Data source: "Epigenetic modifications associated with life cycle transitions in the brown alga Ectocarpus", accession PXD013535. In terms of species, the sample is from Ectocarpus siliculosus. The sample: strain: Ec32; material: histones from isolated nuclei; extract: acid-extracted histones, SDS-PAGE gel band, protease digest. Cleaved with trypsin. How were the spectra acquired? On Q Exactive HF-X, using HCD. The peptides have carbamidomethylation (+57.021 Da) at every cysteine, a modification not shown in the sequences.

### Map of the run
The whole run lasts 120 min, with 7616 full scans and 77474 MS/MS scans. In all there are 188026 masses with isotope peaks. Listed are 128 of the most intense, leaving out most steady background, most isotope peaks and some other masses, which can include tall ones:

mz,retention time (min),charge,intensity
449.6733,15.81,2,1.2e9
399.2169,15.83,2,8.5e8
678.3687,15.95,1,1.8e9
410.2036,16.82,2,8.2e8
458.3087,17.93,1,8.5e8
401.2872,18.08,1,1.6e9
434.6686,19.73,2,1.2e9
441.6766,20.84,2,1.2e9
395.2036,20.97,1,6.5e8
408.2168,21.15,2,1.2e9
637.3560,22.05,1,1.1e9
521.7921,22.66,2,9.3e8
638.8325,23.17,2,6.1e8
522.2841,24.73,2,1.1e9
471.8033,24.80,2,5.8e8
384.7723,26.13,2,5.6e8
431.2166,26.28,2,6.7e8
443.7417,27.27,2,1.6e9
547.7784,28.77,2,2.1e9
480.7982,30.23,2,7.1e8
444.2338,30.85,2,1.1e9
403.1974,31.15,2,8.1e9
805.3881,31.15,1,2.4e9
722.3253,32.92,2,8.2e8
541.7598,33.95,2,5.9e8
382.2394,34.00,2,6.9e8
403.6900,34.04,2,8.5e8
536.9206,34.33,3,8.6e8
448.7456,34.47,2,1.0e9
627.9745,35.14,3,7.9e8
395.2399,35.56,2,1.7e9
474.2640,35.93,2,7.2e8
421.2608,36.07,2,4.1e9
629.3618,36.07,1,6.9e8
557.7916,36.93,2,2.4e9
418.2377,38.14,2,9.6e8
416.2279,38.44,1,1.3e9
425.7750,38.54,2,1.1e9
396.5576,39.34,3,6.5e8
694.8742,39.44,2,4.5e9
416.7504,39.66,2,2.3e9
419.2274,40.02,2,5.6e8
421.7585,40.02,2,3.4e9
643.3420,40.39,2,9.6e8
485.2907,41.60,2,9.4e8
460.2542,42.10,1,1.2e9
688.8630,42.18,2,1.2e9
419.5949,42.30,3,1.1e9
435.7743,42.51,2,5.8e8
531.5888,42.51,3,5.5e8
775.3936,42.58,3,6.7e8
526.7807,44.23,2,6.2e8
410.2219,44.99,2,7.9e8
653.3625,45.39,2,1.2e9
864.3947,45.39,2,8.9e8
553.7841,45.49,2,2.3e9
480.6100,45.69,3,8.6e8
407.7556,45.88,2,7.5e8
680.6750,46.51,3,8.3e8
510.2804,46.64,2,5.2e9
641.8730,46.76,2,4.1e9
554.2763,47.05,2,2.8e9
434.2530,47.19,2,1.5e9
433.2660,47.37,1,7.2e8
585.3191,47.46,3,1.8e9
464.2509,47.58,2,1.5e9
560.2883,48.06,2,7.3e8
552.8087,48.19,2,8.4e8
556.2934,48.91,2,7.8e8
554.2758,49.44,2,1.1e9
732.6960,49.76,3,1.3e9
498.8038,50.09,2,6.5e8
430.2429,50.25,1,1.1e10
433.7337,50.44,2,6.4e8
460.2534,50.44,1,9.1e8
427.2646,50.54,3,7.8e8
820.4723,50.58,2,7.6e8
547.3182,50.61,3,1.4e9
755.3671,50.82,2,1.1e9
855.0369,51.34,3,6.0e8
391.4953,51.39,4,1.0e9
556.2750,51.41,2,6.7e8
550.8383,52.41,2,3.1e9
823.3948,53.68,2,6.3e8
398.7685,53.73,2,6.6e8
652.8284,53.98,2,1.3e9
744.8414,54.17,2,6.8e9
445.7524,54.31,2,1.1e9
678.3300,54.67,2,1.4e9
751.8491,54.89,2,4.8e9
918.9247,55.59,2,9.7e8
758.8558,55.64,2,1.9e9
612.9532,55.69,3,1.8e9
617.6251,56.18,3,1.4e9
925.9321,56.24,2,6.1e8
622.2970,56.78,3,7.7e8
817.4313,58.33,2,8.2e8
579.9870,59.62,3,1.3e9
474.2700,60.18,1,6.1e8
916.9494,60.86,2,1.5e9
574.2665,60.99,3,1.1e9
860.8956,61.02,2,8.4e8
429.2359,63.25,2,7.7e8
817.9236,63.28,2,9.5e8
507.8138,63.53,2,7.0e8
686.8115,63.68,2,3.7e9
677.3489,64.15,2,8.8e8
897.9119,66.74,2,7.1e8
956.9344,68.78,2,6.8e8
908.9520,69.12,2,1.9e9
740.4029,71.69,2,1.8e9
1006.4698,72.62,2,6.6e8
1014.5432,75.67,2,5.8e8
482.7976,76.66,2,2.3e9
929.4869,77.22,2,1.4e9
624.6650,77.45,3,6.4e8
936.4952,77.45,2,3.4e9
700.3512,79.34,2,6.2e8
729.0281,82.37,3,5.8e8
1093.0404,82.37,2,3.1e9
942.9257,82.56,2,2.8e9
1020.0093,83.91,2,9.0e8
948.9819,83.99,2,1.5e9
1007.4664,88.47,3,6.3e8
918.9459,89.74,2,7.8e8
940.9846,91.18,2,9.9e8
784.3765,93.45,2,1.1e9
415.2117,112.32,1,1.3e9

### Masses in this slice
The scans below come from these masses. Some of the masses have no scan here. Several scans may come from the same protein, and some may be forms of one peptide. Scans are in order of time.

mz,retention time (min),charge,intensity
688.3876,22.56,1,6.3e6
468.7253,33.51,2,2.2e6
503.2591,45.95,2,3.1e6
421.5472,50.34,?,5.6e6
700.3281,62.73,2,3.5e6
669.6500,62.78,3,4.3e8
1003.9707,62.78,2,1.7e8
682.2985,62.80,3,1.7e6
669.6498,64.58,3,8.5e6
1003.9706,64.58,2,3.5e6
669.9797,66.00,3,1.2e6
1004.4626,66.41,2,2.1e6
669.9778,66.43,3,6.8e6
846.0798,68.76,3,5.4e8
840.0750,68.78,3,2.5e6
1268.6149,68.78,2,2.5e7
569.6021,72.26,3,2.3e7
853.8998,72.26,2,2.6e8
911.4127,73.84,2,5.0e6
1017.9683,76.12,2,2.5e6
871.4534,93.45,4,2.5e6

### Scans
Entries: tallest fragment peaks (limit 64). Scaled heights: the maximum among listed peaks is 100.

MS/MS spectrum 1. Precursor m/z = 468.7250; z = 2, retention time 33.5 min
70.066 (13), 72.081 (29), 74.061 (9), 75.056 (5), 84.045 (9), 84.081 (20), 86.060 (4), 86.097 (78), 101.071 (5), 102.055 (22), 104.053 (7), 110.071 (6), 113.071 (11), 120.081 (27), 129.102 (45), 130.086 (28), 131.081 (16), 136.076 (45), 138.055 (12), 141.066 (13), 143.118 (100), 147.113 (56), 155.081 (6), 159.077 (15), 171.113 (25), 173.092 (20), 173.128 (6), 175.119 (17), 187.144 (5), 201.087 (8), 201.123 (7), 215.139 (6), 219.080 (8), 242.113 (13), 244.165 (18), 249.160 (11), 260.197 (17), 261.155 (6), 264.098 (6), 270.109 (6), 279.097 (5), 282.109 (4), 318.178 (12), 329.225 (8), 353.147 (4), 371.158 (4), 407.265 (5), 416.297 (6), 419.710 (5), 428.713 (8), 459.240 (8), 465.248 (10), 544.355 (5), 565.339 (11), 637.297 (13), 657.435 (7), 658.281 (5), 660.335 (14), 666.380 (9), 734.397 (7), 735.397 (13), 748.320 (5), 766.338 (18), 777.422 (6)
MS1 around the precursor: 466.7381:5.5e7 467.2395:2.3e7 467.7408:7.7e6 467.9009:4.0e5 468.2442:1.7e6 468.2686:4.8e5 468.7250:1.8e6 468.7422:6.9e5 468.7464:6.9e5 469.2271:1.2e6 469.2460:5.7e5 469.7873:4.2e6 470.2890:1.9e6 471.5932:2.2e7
Ion assignments: 143.12 [a2], 86.10 [imm(L/I)], 147.11 [y1], 129.10 [y1-18], 130.09 [y1-17], 120.08 [imm(F)], 171.11 [b2], 102.06 [imm(E)], 84.08 [imm(K-17)], 766.34 [y7], 637.30 [y6], 318.18 [y3], 465.25 [y4], 84.05 [imm(E-18)], 261.16 [y2], 748.32 [y7-18], 658.28 [b7-18]
Top candidate: GIEGDFGNK (prob. 99%)
From: Manganese stabilising protein (PsbO, D8LG03)

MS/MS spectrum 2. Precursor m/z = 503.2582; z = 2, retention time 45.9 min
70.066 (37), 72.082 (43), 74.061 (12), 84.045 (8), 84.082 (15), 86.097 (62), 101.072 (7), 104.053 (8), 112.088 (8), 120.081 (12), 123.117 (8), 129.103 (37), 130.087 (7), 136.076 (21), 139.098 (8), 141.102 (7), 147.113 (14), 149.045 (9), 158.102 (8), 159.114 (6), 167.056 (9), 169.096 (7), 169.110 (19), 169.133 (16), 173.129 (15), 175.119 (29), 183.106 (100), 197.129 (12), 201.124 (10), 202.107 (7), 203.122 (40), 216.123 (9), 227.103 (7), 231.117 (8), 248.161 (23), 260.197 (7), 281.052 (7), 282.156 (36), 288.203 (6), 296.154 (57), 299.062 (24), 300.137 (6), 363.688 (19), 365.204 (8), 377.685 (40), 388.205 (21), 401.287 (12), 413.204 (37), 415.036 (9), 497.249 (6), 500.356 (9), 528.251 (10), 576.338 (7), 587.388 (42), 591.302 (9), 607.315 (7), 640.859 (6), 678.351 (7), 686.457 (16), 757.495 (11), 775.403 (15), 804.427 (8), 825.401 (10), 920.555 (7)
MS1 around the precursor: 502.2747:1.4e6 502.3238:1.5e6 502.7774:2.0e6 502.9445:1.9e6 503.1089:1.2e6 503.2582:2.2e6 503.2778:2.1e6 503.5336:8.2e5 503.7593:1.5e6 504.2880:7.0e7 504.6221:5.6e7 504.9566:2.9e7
Ion assignments: 86.10 [imm(L/I)], 72.08 [imm(V)], 203.12 [a2], 70.07 [imm(P)], 129.10 [y1-18], 248.16 [y2], 388.21 [y7^2], 84.08 [imm(K-17)], 775.40 [y7], 147.11 [y1], 74.06 [imm(T)], 528.25 [PAMID internal], 104.05 [imm(M)], 231.12 [b2], 130.09 [y1-17], 607.32 [y5], 678.35 [y6], 300.14 [PAM internal]
Top candidate: MVPAMIDTK (prob. 80%)
From: Manganese stabilising protein (PsbO, D8LG03), if the peptide is right

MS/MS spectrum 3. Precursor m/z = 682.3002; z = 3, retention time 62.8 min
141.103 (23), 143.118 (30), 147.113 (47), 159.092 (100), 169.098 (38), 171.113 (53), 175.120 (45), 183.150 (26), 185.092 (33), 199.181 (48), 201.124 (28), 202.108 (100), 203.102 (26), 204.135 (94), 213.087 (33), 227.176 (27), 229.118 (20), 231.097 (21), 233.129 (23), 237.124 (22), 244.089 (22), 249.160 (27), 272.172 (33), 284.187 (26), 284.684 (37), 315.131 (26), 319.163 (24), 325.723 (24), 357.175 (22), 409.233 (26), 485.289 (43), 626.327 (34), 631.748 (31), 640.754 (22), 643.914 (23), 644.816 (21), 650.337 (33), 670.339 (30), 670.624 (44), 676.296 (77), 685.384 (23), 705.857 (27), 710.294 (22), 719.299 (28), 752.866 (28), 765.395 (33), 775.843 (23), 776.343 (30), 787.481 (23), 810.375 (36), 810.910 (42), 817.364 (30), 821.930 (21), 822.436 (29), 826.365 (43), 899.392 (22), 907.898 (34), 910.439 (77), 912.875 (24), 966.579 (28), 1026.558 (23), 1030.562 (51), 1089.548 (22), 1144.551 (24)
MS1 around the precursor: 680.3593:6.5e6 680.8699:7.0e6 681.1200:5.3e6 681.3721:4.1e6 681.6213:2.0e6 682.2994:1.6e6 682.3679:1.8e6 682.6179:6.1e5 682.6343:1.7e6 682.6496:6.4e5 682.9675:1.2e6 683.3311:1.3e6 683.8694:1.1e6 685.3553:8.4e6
Ion assignments: 204.14 [y2], 676.30 [parent-18^3], 147.11 [y1], 826.37 [y15^2], 810.38 [b7-18], 907.90 [y16^2], 213.09 [b2-18], 765.40 [y7], 776.34 [y14^2 13C], 817.36 [y15-18^2], 719.30 [y13^2], 203.10 [a2], 912.88 [b16-17^2], 319.16 [y3], 775.84 [y14^2], 710.29 [y13-18^2], 899.39 [y16-17^2], 231.10 [b2]
Top candidate: ETYTLYGIEGDFGNKDGK with a calcium ion in place of two protons (+37.947 Da) (unlocalised) (prob. 40%)
From: Manganese stabilising protein (PsbO, D8LG03), if the peptide is right

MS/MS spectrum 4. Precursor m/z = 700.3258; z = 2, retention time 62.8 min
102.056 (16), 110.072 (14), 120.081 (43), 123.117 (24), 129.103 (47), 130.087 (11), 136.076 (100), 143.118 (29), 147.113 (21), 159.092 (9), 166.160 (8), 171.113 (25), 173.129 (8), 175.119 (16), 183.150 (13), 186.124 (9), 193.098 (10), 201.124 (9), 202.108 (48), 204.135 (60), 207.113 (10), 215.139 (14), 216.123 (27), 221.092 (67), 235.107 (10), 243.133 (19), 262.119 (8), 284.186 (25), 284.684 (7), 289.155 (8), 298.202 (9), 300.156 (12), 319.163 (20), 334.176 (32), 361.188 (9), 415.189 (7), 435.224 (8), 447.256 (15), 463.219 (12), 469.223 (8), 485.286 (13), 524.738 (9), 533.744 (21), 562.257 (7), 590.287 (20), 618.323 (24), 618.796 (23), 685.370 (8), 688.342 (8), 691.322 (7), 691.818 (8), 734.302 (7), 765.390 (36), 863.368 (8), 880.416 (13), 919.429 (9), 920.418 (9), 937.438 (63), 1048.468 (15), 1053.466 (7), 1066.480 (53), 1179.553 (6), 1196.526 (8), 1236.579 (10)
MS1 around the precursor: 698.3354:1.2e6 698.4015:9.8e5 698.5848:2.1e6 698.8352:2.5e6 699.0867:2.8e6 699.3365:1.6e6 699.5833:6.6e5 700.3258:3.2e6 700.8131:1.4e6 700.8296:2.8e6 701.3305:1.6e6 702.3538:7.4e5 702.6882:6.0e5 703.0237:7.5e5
Ion assignments: 136.08 [imm(Y)], 221.09 [b2], 937.44 [y9], 204.14 [y2], 1066.48 [y10], 129.10 [y1-18], 120.08 [imm(F)], 765.39 [y7], 334.18 [b3], 143.12 [GI-28 internal], 171.11 [GI internal], 618.32 [y6], 618.80 [y12^2], 533.74 [y10^2], 147.11 [y1], 319.16 [y3], 590.29 [y11^2], 243.13 [IE internal], 102.06 [imm(E)], 1048.47 [y10-18], 447.26 [y4], 215.14 [IE-28 internal], 880.42 [y8], 463.22 [b4], 300.16 [GIE internal], 130.09 [y1-17], 193.10 [a2], 1236.58 [y12], 524.74 [y10-18^2], 920.42 [y9-17], 186.12 [y2-18], 919.43 [y9-18], 435.22 [a4], 691.82 [parent-17^2], 469.22 [y9^2], 1196.53 [b11], 691.32 [parent-18^2]
Top candidate: YGIEGDFGNKDGK (prob. 99%)
From: Manganese stabilising protein (PsbO, D8LG03)

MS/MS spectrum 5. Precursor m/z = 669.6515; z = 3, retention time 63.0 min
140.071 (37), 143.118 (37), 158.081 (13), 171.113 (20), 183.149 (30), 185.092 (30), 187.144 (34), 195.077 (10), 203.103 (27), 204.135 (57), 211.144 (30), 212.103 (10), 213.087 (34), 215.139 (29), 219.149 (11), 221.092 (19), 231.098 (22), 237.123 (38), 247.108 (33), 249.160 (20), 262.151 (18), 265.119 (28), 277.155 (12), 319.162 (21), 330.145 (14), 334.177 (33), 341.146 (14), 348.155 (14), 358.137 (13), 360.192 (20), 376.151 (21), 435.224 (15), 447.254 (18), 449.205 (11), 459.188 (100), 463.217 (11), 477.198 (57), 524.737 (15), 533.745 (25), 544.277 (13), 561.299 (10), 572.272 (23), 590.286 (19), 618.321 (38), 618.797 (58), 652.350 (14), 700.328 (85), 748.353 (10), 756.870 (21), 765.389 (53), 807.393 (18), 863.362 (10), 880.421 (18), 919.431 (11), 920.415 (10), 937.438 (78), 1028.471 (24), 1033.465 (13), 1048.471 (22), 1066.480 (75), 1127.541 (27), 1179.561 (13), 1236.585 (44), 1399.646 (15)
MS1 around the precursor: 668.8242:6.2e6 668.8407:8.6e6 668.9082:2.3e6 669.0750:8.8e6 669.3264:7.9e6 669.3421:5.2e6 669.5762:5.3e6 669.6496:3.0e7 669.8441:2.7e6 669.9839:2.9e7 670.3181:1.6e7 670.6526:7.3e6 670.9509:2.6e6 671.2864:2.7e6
Against scan 4, the neutral mass is about 607.30 Da heavier. Recurring here: that scan's y7, y8, y9, y10, y10^2, y11^2, y12 and y12^2.
Ion assignments: 700.33 [y13^2], 937.44 [y9], 1066.48 [y10], 618.80 [y12^2], 204.14 [y2], 477.20 [b4-18], 765.39 [y7], 1236.59 [y12], 618.32 [y6], 237.12 [TY-28 internal], 143.12 [GI-28 internal], 213.09 [b2-18], 187.14 [TL-28 internal], 247.11 [TY-18 internal], 334.18 [LYG internal], 215.14 [TL internal], 265.12 [TY internal], 203.10 [a2], 533.75 [y10^2], 1048.47 [y10-18], 231.10 [b2], 376.15 [b3-18], 756.87 [y14^2], 319.16 [y3], 249.16 [LY-28 internal], 171.11 [GI internal], 590.29 [y11^2], 221.09 [YG internal], 880.42 [y8], 447.25 [y4], 807.39 [y15^2], 1399.65 [y13], 524.74 [y10-18^2], 435.22 [TLYG internal], 1179.56 [y11], 544.28 [y5-17], 277.16 [LY internal], 919.43 [y9-18], 463.22 [YGIE internal], 920.42 [y9-17], 561.30 [y5]
Top candidate: ETYTLYGIEGDFGNKDGK (prob. 99%)
From: Manganese stabilising protein (PsbO, D8LG03)

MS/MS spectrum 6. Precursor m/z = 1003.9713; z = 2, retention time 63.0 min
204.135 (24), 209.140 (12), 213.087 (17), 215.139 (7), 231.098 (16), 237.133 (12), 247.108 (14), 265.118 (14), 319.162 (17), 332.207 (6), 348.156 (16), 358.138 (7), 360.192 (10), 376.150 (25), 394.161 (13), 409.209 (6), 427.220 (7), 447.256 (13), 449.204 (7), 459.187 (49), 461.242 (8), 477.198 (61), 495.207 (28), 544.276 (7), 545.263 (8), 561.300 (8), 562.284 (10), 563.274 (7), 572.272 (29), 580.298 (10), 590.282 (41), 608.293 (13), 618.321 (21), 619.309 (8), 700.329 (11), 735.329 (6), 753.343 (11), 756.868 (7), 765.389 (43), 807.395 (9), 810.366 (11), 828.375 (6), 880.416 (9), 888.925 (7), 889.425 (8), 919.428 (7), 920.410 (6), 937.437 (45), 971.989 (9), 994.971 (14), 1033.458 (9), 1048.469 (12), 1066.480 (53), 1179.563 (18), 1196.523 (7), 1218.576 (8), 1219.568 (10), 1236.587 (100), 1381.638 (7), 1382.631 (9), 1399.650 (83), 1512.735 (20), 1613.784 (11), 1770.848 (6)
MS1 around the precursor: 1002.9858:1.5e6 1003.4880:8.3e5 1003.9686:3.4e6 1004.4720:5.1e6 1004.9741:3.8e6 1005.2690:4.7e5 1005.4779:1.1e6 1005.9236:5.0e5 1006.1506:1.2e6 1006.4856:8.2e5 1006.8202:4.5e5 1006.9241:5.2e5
The same neutral mass as scan 5, at another charge and at about the same time. Shared peaks include that scan's y10, y11, y11^2, y12, y13, y13^2, y14^2 and y15^2.
Ion assignments: 1236.59 [y12], 1399.65 [y13], 477.20 [b4-18], 1066.48 [y10], 937.44 [y9], 765.39 [y7], 590.28 [y11^2], 495.21 [b4], 376.15 [b3-18], 204.14 [y2], 618.32 [y6], 1512.74 [y14], 1179.56 [y11], 213.09 [b2-18], 319.16 [y3], 231.10 [b2], 994.97 [parent-18^2], 265.12 [TY internal], 247.11 [TY-18 internal], 608.29 [b5], 447.26 [y4], 394.16 [b3], 1048.47 [y10-18], 700.33 [y13^2], 753.34 [b6-18], 810.37 [b7-18], 1613.78 [y15], 1219.57 [y12-17], 580.30 [a5], 807.40 [y15^2], 880.42 [y8], 1382.63 [y13-17], 889.43 [y16^2 13C], 1218.58 [y12-18], 561.30 [y5], 215.14 [TL internal], 1381.64 [y13-18], 544.28 [y5-17], 919.43 [y9-18], 888.93 [y16^2], 756.87 [y14^2], 828.38 [b7], 920.41 [y9-17]
Top candidate: ETYTLYGIEGDFGNKDGK (prob. 99%)
From: Manganese stabilising protein (PsbO, D8LG03)

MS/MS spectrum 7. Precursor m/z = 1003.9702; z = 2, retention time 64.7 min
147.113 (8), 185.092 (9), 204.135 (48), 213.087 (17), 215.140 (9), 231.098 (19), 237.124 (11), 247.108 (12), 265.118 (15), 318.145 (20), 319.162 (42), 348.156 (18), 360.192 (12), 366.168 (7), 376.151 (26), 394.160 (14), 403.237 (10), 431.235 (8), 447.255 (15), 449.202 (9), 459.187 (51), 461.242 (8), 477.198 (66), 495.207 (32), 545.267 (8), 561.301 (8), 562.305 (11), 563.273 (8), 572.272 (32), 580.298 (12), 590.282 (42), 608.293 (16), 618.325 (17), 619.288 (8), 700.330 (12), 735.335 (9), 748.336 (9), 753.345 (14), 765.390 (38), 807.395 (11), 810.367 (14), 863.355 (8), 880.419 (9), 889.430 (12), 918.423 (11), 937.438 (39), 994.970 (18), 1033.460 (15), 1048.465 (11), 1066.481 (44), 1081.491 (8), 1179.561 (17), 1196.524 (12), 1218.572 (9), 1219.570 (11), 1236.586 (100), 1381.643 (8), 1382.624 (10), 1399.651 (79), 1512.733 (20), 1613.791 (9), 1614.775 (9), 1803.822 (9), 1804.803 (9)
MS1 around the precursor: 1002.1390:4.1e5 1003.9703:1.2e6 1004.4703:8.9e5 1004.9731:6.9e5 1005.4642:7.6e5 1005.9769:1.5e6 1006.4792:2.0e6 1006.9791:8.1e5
Same precursor as scan 6, but 2 min later. Recurring here: that scan's y11, y11^2, y12, y13, y13^2, y14, y15 and y15^2.
Ion assignments: 1236.59 [y12], 1399.65 [y13], 477.20 [b4-18], 204.14 [y2], 1066.48 [y10], 590.28 [y11^2], 319.16 [y3], 937.44 [y9], 765.39 [y7], 495.21 [b4], 376.15 [b3-18], 1512.73 [y14], 231.10 [b2], 994.97 [parent-18^2], 213.09 [b2-18], 1179.56 [y11], 618.33 [y6], 608.29 [b5], 265.12 [TY internal], 447.26 [y4], 753.35 [b6-18], 810.37 [b7-18], 394.16 [b3], 580.30 [a5], 700.33 [y13^2], 247.11 [TY-18 internal], 807.40 [y15^2], 1048.47 [y10-18], 237.12 [TY-28 internal], 1219.57 [y12-17], 1382.62 [y13-17], 1218.57 [y12-18], 1613.79 [y15], 880.42 [y8], 1803.82 [b16], 215.14 [TL internal], 147.11 [y1], 1381.64 [y13-18], 561.30 [y5], 366.17 [a3]
Top candidate: ETYTLYGIEGDFGNKDGK (prob. 99%)
From: Manganese stabilising protein (PsbO, D8LG03)

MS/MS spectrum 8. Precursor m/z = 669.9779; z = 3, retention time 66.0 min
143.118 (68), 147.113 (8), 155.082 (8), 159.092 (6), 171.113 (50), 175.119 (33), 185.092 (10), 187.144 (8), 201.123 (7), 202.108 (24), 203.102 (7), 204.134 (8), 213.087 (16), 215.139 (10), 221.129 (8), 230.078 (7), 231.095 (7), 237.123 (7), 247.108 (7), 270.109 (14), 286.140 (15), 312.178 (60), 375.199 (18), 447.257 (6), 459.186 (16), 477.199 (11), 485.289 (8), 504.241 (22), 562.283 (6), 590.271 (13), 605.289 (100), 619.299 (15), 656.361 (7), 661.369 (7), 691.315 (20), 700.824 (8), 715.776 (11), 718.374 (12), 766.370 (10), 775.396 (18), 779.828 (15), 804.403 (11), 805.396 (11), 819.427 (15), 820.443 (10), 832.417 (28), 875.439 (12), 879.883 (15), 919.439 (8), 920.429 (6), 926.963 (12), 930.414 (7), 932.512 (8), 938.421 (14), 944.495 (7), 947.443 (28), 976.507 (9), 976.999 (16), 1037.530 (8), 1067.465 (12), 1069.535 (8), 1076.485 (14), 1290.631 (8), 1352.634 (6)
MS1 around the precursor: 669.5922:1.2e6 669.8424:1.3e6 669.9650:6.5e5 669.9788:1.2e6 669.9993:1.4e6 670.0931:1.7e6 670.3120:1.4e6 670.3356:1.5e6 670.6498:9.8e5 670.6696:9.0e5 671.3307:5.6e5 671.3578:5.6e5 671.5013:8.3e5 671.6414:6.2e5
Against scan 5, this peptide measures about 0.98 Da heavier. Shared peaks include scan 5's b2, y2 and y4. Moved by the same mass: that scan's y5 to 562.28, y6 to 619.30, y7 to 766.37, y9 to 938.42, y10 to 1067.47.
Ion assignments: 213.09 [b2-18], 619.30 [y6], 938.42 [y9], 1067.47 [y10], 477.20 [b4-18], 766.37 [y7], 204.13 [y2], 147.11 [y1], 700.82 [y13^2], 231.10 [b2], 203.10 [a2], 562.28 [y5], 447.26 [y4]
Top candidate: ETYTLYGIEGDFGN(+0.98)KDGK (prob. 90%)
From: Manganese stabilising protein (PsbO, D8LG03)

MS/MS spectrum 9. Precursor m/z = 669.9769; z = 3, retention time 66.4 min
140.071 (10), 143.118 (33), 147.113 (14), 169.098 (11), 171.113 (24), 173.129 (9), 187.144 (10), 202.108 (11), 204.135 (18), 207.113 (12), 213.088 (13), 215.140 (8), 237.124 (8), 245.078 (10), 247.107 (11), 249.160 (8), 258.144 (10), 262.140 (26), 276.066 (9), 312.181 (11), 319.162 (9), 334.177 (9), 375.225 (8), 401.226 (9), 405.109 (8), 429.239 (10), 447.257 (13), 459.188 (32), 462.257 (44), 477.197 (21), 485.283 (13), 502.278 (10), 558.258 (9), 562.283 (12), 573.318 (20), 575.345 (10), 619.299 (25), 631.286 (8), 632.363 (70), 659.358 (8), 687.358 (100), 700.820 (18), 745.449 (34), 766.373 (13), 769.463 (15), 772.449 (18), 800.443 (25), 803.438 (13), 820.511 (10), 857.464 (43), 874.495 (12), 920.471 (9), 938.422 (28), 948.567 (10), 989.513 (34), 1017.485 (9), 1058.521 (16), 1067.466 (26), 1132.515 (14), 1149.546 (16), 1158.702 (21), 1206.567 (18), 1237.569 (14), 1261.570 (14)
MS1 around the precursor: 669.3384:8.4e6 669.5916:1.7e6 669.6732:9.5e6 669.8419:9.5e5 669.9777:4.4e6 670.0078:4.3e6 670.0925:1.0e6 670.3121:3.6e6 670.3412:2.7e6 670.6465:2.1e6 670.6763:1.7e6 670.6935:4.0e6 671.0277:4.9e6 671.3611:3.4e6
The same precursor as scan 8 and at about the same time. The peaks in common include that scan's y2, y4, y5, y6, y7, y9, y10 and y13^2.
Ion assignments: 938.42 [y9], 1067.47 [y10], 619.30 [y6], 477.20 [b4-18], 700.82 [y13^2], 204.14 [y2], 147.11 [y1], 1237.57 [y12], 766.37 [y7], 213.09 [b2-18], 447.26 [y4], 562.28 [y5], 334.18 [LYG internal], 319.16 [y3]
Top candidate: ETYTLYGIEGDFGN(+0.98)KDGK (prob. 99%)
From: Manganese stabilising protein (PsbO, D8LG03)

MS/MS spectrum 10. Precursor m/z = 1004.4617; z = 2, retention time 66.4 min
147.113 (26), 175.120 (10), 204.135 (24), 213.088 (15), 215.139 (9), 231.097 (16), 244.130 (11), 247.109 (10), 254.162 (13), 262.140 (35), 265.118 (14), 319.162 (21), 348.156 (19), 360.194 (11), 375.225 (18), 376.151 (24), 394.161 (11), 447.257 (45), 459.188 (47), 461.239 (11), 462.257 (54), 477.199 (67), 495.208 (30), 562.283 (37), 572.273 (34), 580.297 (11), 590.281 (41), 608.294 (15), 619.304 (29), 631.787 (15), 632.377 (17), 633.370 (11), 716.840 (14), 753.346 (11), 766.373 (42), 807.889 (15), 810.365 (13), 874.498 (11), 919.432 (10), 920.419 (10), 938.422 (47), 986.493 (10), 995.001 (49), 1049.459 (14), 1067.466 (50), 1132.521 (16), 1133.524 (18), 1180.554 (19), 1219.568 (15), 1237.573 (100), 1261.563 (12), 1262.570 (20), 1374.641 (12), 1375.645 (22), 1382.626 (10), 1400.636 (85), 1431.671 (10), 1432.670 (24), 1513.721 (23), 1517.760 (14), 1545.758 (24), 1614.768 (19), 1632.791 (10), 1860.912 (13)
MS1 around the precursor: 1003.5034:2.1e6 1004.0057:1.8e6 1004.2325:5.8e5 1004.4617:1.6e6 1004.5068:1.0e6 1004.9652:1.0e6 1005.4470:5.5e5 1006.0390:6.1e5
Same neutral mass as scan 9, at another charge and at about the same time. Recurring here: scan 9's y3, y4, y5, y6, y7, y9, y10 and y12.
Ion assignments: 1237.57 [y12], 1400.64 [y13], 477.20 [b4-18], 1067.47 [y10], 938.42 [y9], 447.26 [y4], 766.37 [y7], 590.28 [b5-18], 562.28 [y5], 495.21 [b4], 619.30 [y6], 147.11 [y1], 376.15 [b3-18], 204.14 [y2], 1513.72 [y14], 319.16 [y3], 1180.55 [y11], 1614.77 [y15], 231.10 [b2], 1219.57 [y12-18], 213.09 [b2-18], 608.29 [b5], 807.89 [y15^2], 1049.46 [y10-18], 265.12 [TY internal], 810.37 [b7-18], 580.30 [a5], 753.35 [b6-18], 394.16 [b3], 244.13 [N(+0.98)K internal], 1382.63 [y13-18], 247.11 [TY-18 internal], 920.42 [y9-18], 215.14 [TL internal]
Top candidate: ETYTLYGIEGDFGN(+0.98)KDGK (prob. 99%)
From: Manganese stabilising protein (PsbO, D8LG03)

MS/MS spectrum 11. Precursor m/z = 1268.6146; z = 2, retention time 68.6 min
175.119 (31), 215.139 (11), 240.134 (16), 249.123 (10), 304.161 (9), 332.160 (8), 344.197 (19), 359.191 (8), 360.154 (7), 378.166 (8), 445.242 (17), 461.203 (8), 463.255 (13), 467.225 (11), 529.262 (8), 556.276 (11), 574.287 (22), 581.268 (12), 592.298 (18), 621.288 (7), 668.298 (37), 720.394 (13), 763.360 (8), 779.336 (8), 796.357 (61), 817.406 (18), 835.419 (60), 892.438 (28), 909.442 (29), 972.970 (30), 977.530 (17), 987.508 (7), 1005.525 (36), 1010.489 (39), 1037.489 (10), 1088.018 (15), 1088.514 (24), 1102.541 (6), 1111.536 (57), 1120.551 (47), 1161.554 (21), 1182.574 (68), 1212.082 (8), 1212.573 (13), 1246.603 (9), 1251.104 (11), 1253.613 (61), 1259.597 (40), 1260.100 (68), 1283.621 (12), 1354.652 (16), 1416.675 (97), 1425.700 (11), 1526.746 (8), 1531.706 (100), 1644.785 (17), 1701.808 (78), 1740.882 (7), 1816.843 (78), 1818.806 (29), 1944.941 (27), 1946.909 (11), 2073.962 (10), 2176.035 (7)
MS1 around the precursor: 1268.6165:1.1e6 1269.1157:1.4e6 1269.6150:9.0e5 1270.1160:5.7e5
Ion assignments: 1531.71 [y13], 1416.68 [y12], 1701.81 [y15], 1816.84 [y16], 1182.57 [y10], 1260.10 [parent-17^2], 796.36 [y6], 1253.61 [y11], 835.42 [b7], 1111.54 [y9], 1120.55 [b10], 1259.60 [parent-18^2], 1010.49 [y8], 668.30 [y5], 1005.53 [b9], 175.12 [y1], 972.97 [y17^2], 909.44 [y7], 892.44 [b8], 1944.94 [y17], 1088.51 [y19^2 13C], 574.29 [b5-18], 1161.55 [y20^2], 344.20 [b3-18], 817.41 [b7-18], 592.30 [b5], 1644.79 [y14], 445.24 [b4-18], 977.53 [a9], 1354.65 [b12], 1088.02 [y19^2], 1212.57 [y21^2 13C], 463.26 [b4], 720.39 [b6], 581.27 [y4], 1283.62 [b11], 215.14 [b2], 1425.70 [b13], 467.23 [y3], 2073.96 [y18], 249.12 [TF internal], 1037.49 [y18^2], 304.16 [y2], 359.19 [TEK internal], 378.17 [FTE internal], 779.34 [y6-17], 1212.08 [y21^2], 1526.75 [b14], 1740.88 [b16], 987.51 [b9-18], 360.15 [FTE-18 internal], 1102.54 [b10-18]
Top candidate: LTFTEKDGIDYAATTIQSNYER (prob. 99%)
From: Manganese stabilising protein (PsbO, D8LG03)

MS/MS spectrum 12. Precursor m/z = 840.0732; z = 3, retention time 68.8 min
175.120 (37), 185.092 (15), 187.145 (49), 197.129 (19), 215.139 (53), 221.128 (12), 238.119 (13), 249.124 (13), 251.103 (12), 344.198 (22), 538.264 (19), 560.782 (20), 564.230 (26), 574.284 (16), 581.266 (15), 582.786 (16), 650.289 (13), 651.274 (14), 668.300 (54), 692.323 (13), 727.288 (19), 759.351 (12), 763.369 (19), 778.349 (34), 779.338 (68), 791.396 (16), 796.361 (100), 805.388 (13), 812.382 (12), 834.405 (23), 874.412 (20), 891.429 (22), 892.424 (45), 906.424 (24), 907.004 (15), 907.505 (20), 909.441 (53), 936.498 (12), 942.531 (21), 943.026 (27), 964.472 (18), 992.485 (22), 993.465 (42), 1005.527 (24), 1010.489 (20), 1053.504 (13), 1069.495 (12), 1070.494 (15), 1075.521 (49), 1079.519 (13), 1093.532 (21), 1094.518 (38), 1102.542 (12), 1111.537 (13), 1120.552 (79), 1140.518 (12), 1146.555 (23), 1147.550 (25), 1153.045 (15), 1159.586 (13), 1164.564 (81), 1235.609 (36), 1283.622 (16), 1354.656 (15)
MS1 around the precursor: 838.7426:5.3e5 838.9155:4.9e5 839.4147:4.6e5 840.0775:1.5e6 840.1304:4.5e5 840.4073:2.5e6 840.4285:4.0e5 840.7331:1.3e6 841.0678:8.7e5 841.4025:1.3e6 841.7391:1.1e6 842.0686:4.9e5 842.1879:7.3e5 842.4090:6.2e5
Ion assignments: none
Top candidate: none found

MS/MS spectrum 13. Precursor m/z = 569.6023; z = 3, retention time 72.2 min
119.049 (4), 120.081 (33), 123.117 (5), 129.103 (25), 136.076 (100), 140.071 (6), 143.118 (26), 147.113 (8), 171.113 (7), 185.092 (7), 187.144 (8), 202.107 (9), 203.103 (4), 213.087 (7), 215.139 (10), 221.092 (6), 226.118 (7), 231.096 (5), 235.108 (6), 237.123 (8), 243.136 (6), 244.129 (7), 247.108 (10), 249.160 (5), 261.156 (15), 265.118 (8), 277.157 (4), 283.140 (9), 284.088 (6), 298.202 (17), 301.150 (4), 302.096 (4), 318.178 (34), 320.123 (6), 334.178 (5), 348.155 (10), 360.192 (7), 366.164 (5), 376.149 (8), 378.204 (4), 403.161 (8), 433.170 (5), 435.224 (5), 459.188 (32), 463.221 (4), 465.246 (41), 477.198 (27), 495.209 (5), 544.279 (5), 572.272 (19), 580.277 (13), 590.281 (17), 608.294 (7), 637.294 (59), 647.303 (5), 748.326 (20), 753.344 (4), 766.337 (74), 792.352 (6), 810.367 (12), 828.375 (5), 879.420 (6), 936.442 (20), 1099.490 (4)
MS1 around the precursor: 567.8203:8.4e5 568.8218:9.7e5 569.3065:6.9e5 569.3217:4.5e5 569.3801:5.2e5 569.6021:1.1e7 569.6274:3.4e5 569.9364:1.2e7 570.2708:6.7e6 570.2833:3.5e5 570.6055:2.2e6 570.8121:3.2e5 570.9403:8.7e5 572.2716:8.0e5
Relative to scan 7, this peptide measures about 300.14 Da lighter. The peaks in common include scan 7's b2, b4, b5 and y1. Moved by the same mass: that scan's y5 to 261.16 (y2 here), y6 to 318.18 (y3 here), y7 to 465.25 (y4 here), y8 to 580.28 (y5 here), y9 to 637.29 (y6 here).
Ion assignments: 136.08 [imm(Y)], 766.34 [y7], 637.29 [y6], 465.25 [y4], 318.18 [y3], 120.08 [imm(F)], 477.20 [b4-18], 143.12 [GI-28 internal], 129.10 [y1-18], 936.44 [y9], 748.33 [y7-18], 590.28 [b5-18], 261.16 [y2], 580.28 [y5], 810.37 [b7-18], 247.11 [TY-18 internal], 215.14 [TL internal], 187.14 [TL-28 internal], 376.15 [b3-18], 265.12 [TY internal], 147.11 [y1], 237.12 [TY-28 internal], 171.11 [GI internal], 360.19 [YTL-18 internal], 213.09 [b2-18], 244.13 [y2-17], 608.29 [b5], 284.09 [EGD-18 internal], 320.12 [GDF internal], 221.09 [YG internal], 879.42 [y8], 243.14 [IE internal], 495.21 [b4], 334.18 [LYG internal], 231.10 [b2], 249.16 [LY-28 internal], 435.22 [TLYG internal], 828.38 [b7], 366.16 [a3], 302.10 [EGD internal], 753.34 [b6-18], 463.22 [YGIE internal], 378.20 [YTL internal], 301.15 [y3-17], 277.16 [LY internal], 203.10 [a2]
Top candidate: ETYTLYGIEGDFGNK (prob. 99%)
From: Manganese stabilising protein (PsbO, D8LG03)

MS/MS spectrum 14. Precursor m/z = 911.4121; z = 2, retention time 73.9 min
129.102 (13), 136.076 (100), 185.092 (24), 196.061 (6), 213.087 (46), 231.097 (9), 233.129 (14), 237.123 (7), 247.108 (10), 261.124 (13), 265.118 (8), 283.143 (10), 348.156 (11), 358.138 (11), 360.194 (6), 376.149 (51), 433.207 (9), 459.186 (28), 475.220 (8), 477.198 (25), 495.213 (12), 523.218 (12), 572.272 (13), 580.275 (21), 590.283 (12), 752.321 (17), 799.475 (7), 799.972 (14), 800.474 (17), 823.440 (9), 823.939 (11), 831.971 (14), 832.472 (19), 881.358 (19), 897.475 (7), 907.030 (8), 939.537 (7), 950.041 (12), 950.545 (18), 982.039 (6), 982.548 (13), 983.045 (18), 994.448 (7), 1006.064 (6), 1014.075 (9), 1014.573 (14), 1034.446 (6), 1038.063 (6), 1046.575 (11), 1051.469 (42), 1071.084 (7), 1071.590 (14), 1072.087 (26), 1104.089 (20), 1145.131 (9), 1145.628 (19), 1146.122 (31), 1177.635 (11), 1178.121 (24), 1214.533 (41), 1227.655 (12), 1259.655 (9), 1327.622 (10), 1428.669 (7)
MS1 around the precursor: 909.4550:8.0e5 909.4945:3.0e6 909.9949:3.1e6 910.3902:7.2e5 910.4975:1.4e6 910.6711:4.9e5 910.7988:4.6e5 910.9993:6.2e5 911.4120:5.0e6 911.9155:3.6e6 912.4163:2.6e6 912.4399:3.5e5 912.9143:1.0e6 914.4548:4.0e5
Against scan 13, the neutral mass is about 115.02 Da heavier. Shared peaks include scan 13's b2 and b4. Moved by the same mass: scan 13's y3 to 433.21 (y4 here), y4 to 580.28 (y5 here), y6 to 752.32 (y7 here), y7 to 881.36 (y8 here), y8 to 994.45 (y9 here).
Ion assignments: 136.08 [imm(Y)], 376.15 [b3-18], 213.09 [b2-18], 1051.47 [y10], 1214.53 [y11], 477.20 [b4-18], 580.28 [y5], 881.36 [y8], 752.32 [y7], 590.28 [b5-18], 495.21 [b4], 247.11 [TY-18 internal], 1327.62 [y12], 433.21 [y4], 231.10 [b2], 265.12 [TY internal], 237.12 [TY-28 internal], 1428.67 [y13], 994.45 [y9], 1034.45 [y10-17]
Top candidate: ETYTLYGIEGDFGNKD (prob. 99%)
From: Manganese stabilising protein (PsbO, D8LG03)

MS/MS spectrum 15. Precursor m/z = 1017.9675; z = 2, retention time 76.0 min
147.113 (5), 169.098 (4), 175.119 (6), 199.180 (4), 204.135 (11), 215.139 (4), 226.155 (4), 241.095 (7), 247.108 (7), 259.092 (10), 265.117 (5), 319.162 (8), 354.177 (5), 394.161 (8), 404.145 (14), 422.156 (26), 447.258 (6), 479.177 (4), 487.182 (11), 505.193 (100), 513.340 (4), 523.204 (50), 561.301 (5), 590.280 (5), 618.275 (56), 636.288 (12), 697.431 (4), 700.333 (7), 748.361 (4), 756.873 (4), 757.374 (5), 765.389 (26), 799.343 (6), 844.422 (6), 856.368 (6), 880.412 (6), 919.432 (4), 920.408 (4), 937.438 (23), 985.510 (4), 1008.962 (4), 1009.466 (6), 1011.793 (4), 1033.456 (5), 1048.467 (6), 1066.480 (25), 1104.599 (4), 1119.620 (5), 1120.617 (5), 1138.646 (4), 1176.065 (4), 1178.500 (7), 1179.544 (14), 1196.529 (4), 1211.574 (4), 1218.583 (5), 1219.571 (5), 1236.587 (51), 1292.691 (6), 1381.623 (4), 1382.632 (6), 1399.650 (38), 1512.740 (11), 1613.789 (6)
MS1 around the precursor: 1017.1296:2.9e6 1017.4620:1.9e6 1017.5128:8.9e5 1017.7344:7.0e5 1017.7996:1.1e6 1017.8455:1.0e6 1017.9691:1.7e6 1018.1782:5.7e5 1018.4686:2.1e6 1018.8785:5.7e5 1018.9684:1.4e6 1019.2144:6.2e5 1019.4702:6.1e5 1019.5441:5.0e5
Against scan 5, the neutral mass is about 27.99 Da heavier. Shared peaks include scan 5's y8, y9, y10, y11^2, y12, y13, y13^2 and y14^2. Moved by the same mass: that scan's b2 to 259.09.
Ion assignments: 505.19 [b4-18], 618.28 [b5-18], 1236.59 [y12], 523.20 [b4], 1399.65 [y13], 422.16 [b3], 765.39 [y7], 1066.48 [y10], 937.44 [y9], 404.15 [b3-18], 636.29 [b5], 204.14 [y2], 1512.74 [y14], 259.09 [b2], 394.16 [a3], 319.16 [y3], 247.11 [TY-18 internal], 700.33 [y13^2], 1613.79 [y15], 447.26 [y4], 1382.63 [y13-17], 856.37 [b7], 1048.47 [y10-18], 799.34 [b6], 1009.47 [parent-17^2], 880.41 [y8], 1219.57 [y12-17], 265.12 [TY internal], 1218.58 [y12-18], 561.30 [y5], 147.11 [y1], 757.37 [y14^2 13C], 590.28 [y11^2], 756.87 [y14^2], 1381.62 [y13-18], 919.43 [y9-18], 920.41 [y9-17], 1008.96 [parent-18^2], 215.14 [TL internal], 748.36 [y7-17]
Top candidate: (+27.99)-ETYTLYGIEGDFGNKDGK (prob. 90%)
From: Manganese stabilising protein (PsbO, D8LG03)

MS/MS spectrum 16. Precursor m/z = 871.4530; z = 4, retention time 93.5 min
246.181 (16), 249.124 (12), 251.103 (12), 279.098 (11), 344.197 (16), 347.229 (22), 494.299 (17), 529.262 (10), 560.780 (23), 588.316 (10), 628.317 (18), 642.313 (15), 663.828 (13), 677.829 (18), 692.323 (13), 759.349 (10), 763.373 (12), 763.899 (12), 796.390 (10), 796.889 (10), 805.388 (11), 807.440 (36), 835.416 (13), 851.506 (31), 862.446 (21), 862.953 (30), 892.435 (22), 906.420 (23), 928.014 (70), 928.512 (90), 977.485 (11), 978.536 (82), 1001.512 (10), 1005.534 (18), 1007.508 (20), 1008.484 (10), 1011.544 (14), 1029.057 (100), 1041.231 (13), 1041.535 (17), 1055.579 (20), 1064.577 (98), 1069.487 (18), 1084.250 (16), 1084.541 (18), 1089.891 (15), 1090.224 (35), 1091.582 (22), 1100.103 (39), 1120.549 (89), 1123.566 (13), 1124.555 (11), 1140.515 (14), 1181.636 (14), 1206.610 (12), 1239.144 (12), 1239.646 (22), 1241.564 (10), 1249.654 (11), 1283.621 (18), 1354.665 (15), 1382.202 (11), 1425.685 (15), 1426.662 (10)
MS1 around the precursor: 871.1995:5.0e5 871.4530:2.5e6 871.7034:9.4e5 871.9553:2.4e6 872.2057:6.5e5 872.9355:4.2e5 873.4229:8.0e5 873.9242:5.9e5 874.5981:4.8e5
Ion assignments: 1029.06 [y17^2], 1064.58 [y18^2], 928.51 [y15^2 13C], 1120.55 [b10], 978.54 [y16^2], 928.01 [y15^2], 1100.10 [y19^2], 807.44 [y13^2], 1090.22 [y28^3 13C], 851.51 [y7], 862.95 [y14-17^2], 560.78 [b10^2], 1239.65 [y21^2 13C], 892.44 [b8], 347.23 [y3], 1091.58 [y19-17^2], 1055.58 [y18-18^2], 1005.53 [b9], 677.83 [b12^2], 1283.62 [b11], 494.30 [y4], 246.18 [y2], 344.20 [b3-18], 642.31 [b11^2], 1425.69 [b13], 1354.67 [b12], 1089.89 [y28^3], 1181.64 [y20^2], 1123.57 [y29^3], 835.42 [b7], 1239.14 [y21^2], 251.10 [DY-28 internal], 249.12 [TF internal], 279.10 [DY internal], 805.39 [b15-18^2]
Top candidate: LTFTEKDGIDYAATTIQSNYERIPFLFTVK via the M+1 peak (prob. 99%)
From: Manganese stabilising protein (PsbO, D8LG03)

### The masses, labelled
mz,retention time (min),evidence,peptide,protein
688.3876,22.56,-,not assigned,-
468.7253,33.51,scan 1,GIEGDFGNK,PsbO
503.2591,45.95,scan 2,MVPAMIDTK (uncertain),"PsbO, if the peptide is right"
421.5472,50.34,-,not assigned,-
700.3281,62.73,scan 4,YGIEGDFGNKDGK,PsbO
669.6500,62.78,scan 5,ETYTLYGIEGDFGNKDGK,PsbO
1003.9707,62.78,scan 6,ETYTLYGIEGDFGNKDGK,PsbO
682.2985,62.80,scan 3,"ETYTLYGIEGDFGNKDGK, carrying a calcium ion in place of two protons (+37.947 Da) at an undetermined site (only a guess)","PsbO, if the peptide is right"
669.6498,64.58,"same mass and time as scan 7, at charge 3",ETYTLYGIEGDFGNKDGK,PsbO
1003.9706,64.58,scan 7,ETYTLYGIEGDFGNKDGK,PsbO
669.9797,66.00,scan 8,ETYTLYGIEGDFGN(+0.98)KDGK,PsbO
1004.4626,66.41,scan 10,ETYTLYGIEGDFGN(+0.98)KDGK,PsbO
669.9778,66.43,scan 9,ETYTLYGIEGDFGN(+0.98)KDGK,PsbO
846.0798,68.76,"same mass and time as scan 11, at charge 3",LTFTEKDGIDYAATTIQSNYER,PsbO
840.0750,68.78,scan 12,not assigned,-
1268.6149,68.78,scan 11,LTFTEKDGIDYAATTIQSNYER,PsbO
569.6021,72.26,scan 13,ETYTLYGIEGDFGNK,PsbO
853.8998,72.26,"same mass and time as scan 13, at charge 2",ETYTLYGIEGDFGNK,PsbO
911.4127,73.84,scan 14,ETYTLYGIEGDFGNKD,PsbO
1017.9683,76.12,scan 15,(+27.99)-ETYTLYGIEGDFGNKDGK,PsbO
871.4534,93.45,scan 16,LTFTEKDGIDYAATTIQSNYERIPFLFTVK via the M+1 peak,PsbO

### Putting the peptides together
- Scans 1, 4, 5, 6, 7, 8, 9, 10, 11, 13, 14, 15 and 16: 7 peptides of Manganese stabilising protein (PsbO, D8LG03). These scans cover residues 152-199 of its 325 residues. Scans 2 and 3 may belong here too.